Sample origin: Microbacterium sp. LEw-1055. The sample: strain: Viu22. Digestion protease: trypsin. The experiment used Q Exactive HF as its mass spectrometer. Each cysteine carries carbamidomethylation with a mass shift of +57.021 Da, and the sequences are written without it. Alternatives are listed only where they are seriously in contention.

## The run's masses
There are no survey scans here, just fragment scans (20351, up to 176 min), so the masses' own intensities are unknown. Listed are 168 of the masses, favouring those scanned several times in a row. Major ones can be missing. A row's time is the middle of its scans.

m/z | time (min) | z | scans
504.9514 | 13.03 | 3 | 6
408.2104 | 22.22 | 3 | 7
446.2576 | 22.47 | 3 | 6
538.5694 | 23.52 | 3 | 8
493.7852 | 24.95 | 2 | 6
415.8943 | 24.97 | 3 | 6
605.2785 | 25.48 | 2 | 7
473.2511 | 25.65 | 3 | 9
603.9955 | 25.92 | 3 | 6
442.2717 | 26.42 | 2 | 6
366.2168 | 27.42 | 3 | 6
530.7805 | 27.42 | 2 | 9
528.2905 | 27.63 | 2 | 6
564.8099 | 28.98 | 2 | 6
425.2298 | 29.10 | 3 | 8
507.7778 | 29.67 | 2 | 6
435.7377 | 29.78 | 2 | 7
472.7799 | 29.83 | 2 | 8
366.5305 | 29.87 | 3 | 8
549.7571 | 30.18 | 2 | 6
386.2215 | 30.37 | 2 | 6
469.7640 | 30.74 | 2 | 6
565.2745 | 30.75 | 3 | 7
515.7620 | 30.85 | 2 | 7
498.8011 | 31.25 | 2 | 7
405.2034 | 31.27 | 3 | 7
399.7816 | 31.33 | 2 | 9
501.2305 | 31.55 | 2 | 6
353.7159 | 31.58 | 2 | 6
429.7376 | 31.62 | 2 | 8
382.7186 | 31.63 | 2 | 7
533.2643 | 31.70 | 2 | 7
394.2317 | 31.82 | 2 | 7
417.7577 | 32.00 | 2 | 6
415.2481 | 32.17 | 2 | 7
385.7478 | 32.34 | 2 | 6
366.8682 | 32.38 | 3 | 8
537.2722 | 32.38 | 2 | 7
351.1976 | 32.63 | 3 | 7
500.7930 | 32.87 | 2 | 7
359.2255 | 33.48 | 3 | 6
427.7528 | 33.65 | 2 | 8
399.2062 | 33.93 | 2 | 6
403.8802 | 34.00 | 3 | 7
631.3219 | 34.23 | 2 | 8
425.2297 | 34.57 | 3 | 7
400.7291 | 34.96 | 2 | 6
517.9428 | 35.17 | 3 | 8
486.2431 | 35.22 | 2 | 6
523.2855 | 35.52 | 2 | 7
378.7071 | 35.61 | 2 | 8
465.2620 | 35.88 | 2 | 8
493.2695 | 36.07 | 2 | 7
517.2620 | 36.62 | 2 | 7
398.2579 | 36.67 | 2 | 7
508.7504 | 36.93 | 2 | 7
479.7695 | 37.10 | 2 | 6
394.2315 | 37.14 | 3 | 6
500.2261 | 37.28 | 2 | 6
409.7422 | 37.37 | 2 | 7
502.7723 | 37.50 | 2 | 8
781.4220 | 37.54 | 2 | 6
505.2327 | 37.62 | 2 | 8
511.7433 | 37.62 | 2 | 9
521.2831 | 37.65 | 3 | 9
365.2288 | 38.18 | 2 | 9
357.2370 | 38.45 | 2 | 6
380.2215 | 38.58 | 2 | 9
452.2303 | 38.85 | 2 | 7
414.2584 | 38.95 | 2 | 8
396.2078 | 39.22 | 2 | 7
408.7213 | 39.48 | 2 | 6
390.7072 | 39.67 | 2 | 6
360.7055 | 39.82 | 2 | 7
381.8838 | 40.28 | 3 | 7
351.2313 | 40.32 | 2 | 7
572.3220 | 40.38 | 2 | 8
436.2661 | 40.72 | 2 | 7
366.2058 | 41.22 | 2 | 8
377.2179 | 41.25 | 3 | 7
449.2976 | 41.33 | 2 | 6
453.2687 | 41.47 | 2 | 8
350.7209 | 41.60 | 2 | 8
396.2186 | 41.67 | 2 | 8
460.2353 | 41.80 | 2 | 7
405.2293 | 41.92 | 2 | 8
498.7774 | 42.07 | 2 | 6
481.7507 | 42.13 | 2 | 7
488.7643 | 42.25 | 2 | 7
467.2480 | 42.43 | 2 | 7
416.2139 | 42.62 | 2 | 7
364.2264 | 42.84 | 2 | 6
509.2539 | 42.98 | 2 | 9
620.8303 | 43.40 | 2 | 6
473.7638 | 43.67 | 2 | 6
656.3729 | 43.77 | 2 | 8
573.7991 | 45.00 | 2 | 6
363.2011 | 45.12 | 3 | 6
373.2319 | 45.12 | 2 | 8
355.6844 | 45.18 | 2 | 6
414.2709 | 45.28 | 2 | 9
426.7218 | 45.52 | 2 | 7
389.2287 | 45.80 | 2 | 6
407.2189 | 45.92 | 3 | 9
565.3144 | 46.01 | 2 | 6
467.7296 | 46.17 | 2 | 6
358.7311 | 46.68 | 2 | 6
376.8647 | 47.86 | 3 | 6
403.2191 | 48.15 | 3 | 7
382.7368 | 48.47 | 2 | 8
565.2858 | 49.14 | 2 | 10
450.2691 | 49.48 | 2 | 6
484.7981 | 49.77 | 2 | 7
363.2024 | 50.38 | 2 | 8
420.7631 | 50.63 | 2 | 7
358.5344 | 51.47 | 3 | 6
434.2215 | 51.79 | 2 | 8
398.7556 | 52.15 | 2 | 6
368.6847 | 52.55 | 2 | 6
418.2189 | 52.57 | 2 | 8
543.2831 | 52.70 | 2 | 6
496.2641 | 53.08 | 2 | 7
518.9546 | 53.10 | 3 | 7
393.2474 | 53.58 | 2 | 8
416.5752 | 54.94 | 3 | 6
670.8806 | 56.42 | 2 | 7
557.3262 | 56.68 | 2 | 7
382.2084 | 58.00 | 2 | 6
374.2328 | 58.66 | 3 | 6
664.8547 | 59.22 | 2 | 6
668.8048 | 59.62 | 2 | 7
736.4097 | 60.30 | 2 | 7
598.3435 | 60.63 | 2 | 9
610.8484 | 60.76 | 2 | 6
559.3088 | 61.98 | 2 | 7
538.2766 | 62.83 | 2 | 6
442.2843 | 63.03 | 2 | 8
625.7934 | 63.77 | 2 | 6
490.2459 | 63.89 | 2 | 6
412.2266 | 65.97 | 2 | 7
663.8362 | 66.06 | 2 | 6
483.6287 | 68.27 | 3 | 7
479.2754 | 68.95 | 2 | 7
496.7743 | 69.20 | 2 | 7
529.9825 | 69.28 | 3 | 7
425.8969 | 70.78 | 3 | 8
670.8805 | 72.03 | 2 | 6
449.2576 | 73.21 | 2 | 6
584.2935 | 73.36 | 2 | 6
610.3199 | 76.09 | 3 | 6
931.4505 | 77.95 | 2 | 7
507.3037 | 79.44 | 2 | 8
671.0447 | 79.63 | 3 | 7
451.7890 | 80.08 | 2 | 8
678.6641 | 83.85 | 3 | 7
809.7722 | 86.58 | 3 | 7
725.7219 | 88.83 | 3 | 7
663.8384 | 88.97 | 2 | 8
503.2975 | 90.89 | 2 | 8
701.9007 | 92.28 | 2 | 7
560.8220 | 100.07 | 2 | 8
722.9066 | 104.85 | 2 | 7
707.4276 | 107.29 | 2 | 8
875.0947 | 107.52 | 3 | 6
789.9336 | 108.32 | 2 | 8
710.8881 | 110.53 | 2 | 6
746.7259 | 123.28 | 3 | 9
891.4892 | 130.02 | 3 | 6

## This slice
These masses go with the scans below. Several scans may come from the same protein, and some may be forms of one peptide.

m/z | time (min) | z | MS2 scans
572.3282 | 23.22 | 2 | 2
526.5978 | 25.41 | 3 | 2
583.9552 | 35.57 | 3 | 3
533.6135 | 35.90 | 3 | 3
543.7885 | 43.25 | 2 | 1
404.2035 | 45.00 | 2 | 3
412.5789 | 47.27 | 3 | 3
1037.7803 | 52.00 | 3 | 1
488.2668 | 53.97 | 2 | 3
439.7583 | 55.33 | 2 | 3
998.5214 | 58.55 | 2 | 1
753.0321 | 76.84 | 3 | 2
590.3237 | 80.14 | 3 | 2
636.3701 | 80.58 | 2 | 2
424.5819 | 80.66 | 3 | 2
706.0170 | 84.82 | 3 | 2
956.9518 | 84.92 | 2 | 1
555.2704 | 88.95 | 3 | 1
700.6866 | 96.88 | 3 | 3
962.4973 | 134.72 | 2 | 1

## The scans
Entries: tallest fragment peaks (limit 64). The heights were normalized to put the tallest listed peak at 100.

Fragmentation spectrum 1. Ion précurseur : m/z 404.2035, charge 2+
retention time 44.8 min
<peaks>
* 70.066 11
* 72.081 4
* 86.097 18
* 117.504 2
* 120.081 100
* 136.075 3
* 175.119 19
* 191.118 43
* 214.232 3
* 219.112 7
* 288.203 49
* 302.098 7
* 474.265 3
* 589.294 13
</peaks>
Call: AFDADLR - leaning
Ion assignments:
86.097 → Imm-L/I
120.081 → Imm-F
175.119 → y1
191.118 → a2
219.112 → b2
288.203 → y2
302.098 → int DAD
474.265 → y4
589.294 → y5

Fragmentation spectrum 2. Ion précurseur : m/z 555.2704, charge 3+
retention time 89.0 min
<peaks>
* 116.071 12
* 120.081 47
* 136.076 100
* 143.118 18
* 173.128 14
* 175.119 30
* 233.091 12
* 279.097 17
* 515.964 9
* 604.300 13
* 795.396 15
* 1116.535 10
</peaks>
Call: YDVGLSSFFDTKER - fairly confident
Ion assignments:
120.081 → Imm-F
136.076 → Imm-Y
175.119 → y1
279.097 → b2
795.396 → y6
1116.535 → y9

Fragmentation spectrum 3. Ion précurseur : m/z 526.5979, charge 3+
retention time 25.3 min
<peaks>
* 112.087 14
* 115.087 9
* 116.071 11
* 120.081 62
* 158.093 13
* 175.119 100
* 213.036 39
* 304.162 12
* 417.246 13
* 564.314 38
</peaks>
Call: GGRDREQSQFLER - fairly confident
Ion assignments:
112.087 → Imm-R-NH3
120.081 → Imm-F
158.093 → y1-NH3
175.119 → y1
304.162 → y2
417.246 → y3
564.314 → y4

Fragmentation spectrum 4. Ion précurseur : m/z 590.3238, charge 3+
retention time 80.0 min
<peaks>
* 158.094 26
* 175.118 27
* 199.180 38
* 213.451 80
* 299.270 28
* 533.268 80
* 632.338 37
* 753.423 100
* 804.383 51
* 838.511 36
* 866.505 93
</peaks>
Call: RTPIDLGLVGDVGETAR - fairly confident
Ion assignments:
158.094 → y1-NH3
175.118 → y1
533.268 → y5
632.338 → y6
753.423 → b7
804.383 → y8
838.511 → a8
866.505 → b8

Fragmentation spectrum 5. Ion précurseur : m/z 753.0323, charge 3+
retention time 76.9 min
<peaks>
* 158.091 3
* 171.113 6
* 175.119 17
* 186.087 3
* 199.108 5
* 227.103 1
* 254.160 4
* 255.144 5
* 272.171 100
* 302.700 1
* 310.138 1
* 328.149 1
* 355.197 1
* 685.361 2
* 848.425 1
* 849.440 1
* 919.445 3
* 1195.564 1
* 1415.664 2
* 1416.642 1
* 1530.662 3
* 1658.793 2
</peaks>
Call: unknown

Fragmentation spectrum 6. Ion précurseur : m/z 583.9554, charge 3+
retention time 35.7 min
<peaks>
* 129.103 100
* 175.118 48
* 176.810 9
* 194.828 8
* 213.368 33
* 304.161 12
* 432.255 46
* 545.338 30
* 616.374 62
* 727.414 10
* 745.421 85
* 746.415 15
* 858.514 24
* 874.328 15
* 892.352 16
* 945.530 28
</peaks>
Call: KTEDDSESIEALKER - confident
Protein: dUTPase (NS220_14760, A0A147F597, Microbacterium testaceum)
Ion assignments:
175.118 → y1
304.161 → y2
432.255 → y3
545.338 → y4
616.374 → y5
727.414 → y6-H2O
745.421 → y6
858.514 → y7
874.328 → b8-H2O
892.352 → b8
945.530 → y8

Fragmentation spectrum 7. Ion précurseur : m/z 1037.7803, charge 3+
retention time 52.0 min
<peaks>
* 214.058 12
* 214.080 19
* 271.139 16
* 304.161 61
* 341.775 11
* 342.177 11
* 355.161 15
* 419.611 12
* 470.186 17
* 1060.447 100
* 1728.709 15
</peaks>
Call: AAQAPADETEAADAAPAADDAQPTADADADER - tentative
Ion assignments:
271.139 → b3
304.161 → y2
342.177 → b4
355.161 → int APAD
470.186 → int PAADD
1060.447 → y10
1728.709 → y17

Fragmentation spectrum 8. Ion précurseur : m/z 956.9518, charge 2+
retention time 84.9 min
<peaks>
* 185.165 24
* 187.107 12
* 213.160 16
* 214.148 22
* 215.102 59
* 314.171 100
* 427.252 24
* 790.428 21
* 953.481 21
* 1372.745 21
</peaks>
Call: LVDTSDEEAYGAAMATIR - tentative
Ion assignments:
185.165 → a2
213.160 → b2
790.428 → y8
953.481 → y9

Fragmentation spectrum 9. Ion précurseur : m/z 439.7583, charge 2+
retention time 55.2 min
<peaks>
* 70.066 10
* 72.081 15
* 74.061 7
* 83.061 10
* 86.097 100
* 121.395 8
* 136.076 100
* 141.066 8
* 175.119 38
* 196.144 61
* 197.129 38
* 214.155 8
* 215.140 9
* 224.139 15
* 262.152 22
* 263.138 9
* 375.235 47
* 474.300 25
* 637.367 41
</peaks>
Call: QLYVLSR - confident
Protein: Thioredoxin (NS220_12140, A0A147EVI6, Microbacterium testaceum)
Ion assignments:
72.081 → Imm-V
86.097 → Imm-L/I
136.076 → Imm-Y
175.119 → y1
214.155 → a2
224.139 → b2-H2O
262.152 → y2
263.138 → int YV
375.235 → y3
474.300 → y4
637.367 → y5

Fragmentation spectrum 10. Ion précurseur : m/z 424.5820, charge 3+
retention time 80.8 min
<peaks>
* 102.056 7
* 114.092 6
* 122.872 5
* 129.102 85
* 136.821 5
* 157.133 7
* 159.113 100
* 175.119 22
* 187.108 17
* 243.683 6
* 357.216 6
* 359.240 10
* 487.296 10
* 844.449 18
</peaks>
Call: SVLKDIEQAIR - confident
Ion assignments:
102.056 → Imm-E
159.113 → a2
175.119 → y1
187.108 → b2
357.216 → int LKD
359.240 → y3
487.296 → y4
844.449 → y7

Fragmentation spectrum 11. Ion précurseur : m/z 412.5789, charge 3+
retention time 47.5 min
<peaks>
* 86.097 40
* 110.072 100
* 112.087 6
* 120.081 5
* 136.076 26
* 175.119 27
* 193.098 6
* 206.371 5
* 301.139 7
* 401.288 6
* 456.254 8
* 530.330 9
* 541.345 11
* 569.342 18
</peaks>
Call: RLEGIHELIR - confident
Ion assignments:
86.097 → Imm-L/I
110.072 → Imm-H
112.087 → Imm-R-NH3
175.119 → y1
401.288 → y3
456.254 → b4
530.330 → y4
541.345 → a5
569.342 → b5

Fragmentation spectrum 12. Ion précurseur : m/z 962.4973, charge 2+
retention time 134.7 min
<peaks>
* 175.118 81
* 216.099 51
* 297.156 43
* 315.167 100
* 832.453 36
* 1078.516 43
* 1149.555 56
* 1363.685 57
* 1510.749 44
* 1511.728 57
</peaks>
Call: QSVVFTLADMATELTAAR - fairly confident
Ion assignments:
175.118 → y1
216.099 → b2
297.156 → b3-H2O
315.167 → b3
832.453 → y8
1078.516 → y10
1149.555 → y11
1363.685 → y13
1510.749 → y14

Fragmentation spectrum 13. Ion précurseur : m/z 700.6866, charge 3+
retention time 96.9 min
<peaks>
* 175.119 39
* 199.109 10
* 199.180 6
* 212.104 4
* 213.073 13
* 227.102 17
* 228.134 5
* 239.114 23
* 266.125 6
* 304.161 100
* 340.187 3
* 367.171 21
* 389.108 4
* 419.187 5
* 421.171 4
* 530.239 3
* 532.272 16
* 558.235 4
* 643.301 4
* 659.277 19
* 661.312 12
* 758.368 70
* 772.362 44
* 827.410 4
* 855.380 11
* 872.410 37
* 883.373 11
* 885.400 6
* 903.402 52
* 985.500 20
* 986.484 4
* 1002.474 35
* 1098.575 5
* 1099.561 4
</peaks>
Call: THQYELMVILNPEIDER - confident
Ion assignments:
175.119 → y1
199.109 → int PE-CO
212.104 → int NP
227.102 → int PE
228.134 → int LN
239.114 → b2
266.125 → int HQ
304.161 → y2
340.187 → int PEI
367.171 → b3
419.187 → y3
421.171 → int QYE
530.239 → b4
532.272 → y4
643.301 → y5-H2O
659.277 → b5
661.312 → y5
758.368 → y6
772.362 → b6
855.380 → y7-NH3
872.410 → y7
903.402 → b7
985.500 → y8
1002.474 → b8
1098.575 → y9

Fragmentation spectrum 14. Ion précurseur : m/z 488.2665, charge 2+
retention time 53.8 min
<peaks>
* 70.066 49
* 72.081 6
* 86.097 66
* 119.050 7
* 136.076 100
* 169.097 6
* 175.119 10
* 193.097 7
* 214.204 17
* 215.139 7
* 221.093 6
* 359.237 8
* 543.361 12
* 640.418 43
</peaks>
Call: YGDPAIAIR - confident
Ion assignments:
70.066 → Imm-P
86.097 → Imm-L/I
136.076 → Imm-Y
169.097 → int PA
175.119 → y1
193.097 → a2
221.093 → b2
359.237 → y3
543.361 → y5
640.418 → y6

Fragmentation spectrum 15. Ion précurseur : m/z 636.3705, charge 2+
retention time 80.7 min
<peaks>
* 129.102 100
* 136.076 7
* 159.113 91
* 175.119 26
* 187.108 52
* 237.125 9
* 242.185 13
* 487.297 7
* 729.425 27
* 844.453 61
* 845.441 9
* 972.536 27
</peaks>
The same neutral mass as scan 10, at another charge and at about the same time. Shared peaks include that scan's b2, y1, y4 and y7.
Call: SVLKDIEQAIR - confident
Ion assignments:
159.113 → a2
175.119 → y1
187.108 → b2
242.185 → int LK
487.297 → y4
729.425 → y6
844.453 → y7
972.536 → y8

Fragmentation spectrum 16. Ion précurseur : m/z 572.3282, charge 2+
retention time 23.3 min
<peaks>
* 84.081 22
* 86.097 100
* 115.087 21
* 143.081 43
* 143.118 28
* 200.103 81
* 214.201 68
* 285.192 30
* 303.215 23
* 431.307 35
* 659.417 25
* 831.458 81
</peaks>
Call: AAGLGDLDKRK - confident
Ion assignments:
84.081 → Imm-K-NH3
86.097 → Imm-L/I
115.087 → a2
143.081 → b2
200.103 → b3
303.215 → y2
431.307 → y3
659.417 → y5
831.458 → y7

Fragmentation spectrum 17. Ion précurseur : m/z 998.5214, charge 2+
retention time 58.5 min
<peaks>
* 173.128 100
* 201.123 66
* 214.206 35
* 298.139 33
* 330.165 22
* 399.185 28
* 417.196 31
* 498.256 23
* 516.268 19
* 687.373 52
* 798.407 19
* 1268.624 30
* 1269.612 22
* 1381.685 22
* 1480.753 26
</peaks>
Call: TVESVVLSTQHQPDISQK - fairly confident
Ion assignments:
173.128 → a2
201.123 → b2
330.165 → b3
399.185 → b4-H2O
417.196 → b4
498.256 → b5-H2O
516.268 → b5
687.373 → y6
798.407 → y7-NH3
1268.624 → y11
1381.685 → y12
1480.753 → y13

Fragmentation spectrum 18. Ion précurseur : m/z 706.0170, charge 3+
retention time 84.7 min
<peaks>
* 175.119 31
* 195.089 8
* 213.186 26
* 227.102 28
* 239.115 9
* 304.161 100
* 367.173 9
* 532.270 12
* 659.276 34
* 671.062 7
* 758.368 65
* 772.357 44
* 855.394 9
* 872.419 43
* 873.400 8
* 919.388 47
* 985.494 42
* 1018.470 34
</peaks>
Relative to scan 13, the neutral mass is about 15.99 Da heavier. Shared peaks include scan 13's b5, b6, y1, y2, y4, y6, y7 and y8. Moved by the same mass: that scan's b7 to 919.388, b8 to 1018.470.
Call: THQYELM[+15.9949]VILNPEIDER - confident
Ion assignments:
175.119 → y1
227.102 → int PE
239.115 → b2
304.161 → y2
367.173 → b3
532.270 → y4
659.276 → b5
758.368 → y6
772.357 → b6
855.394 → y7-NH3
872.419 → y7
919.388 → b7
985.494 → y8
1018.470 → b8

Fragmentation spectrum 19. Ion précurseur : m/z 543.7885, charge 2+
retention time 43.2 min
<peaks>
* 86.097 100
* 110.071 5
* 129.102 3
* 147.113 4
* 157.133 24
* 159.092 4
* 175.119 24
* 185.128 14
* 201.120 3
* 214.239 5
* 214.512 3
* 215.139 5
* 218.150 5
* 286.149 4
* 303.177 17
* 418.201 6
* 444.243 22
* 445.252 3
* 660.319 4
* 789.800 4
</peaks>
Call: ALIETDPEAK - confident
Ion assignments:
86.097 → Imm-L/I
129.102 → y1-H2O
147.113 → y1
157.133 → a2
185.128 → b2
201.120 → y2-NH3
218.150 → y2
444.243 → y4
660.319 → y6

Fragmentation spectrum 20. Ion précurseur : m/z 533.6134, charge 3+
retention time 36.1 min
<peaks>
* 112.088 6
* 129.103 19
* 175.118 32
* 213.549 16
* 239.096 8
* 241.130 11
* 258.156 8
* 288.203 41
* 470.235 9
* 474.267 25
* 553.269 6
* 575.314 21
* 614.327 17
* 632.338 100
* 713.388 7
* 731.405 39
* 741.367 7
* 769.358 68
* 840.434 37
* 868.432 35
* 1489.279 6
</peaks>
Call: TRPDGQGGVVGTGELR - confident
Ion assignments:
112.088 → Imm-R-NH3
175.118 → y1
241.130 → b2-NH3
258.156 → b2
288.203 → y2
470.235 → b4
474.267 → y4
575.314 → y5
614.327 → y6-H2O
632.338 → y6
713.388 → y7-H2O
731.405 → y7
741.367 → a8
769.358 → b8
840.434 → a9
868.432 → b9

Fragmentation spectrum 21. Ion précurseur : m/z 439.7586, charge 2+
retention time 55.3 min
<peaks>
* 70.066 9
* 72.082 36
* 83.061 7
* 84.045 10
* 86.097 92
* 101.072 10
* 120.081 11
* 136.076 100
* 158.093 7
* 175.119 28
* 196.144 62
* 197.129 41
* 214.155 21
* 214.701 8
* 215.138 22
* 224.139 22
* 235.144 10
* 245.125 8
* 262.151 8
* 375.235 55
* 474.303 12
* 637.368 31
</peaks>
Same precursor as scan 9 and at about the same time. Recurring here: scan 9's y1, y2, y3, y4 and y5.
Call: QLYVLSR - confident
Protein: Thioredoxin (NS220_12140, A0A147EVI6, Microbacterium testaceum)
Ion assignments:
72.082 → Imm-V
84.045 → Imm-Q-NH3
86.097 → Imm-L/I
101.072 → a1
136.076 → Imm-Y
158.093 → y1-NH3
175.119 → y1
214.155 → a2
224.139 → b2-H2O
245.125 → y2-NH3
262.151 → y2
375.235 → y3
474.303 → y4
637.368 → y5

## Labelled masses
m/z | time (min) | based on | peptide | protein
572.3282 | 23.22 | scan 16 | AAGLGDLDKRK | -
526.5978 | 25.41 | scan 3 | GGRDREQSQFLER | -
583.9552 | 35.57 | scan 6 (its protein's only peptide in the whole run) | KTEDDSESIEALKER | dUTPase (A0A147F597) (rests on one peptide)
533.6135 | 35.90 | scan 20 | TRPDGQGGVVGTGELR | -
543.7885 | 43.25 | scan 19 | ALIETDPEAK | -
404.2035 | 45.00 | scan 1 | AFDADLR (uncertain) | -
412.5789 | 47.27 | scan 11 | RLEGIHELIR | -
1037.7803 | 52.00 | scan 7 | AAQAPADETEAADAAPAADDAQPTADADADER (uncertain) | -
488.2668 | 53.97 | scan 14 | YGDPAIAIR | -
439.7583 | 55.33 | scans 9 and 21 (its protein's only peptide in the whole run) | QLYVLSR | Thioredoxin (A0A147EVI6) (rests on one peptide)
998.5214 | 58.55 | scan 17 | TVESVVLSTQHQPDISQK | -
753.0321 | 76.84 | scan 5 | not assigned | -
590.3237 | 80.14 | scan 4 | RTPIDLGLVGDVGETAR | -
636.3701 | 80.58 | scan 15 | SVLKDIEQAIR | -
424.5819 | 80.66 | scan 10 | SVLKDIEQAIR | -
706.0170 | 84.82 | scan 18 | THQYELM[+15.9949]VILNPEIDER | -
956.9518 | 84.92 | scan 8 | LVDTSDEEAYGAAMATIR (uncertain) | -
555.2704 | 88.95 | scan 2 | YDVGLSSFFDTKER | -
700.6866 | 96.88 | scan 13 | THQYELMVILNPEIDER | -
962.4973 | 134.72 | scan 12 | QSVVFTLADMATELTAAR | -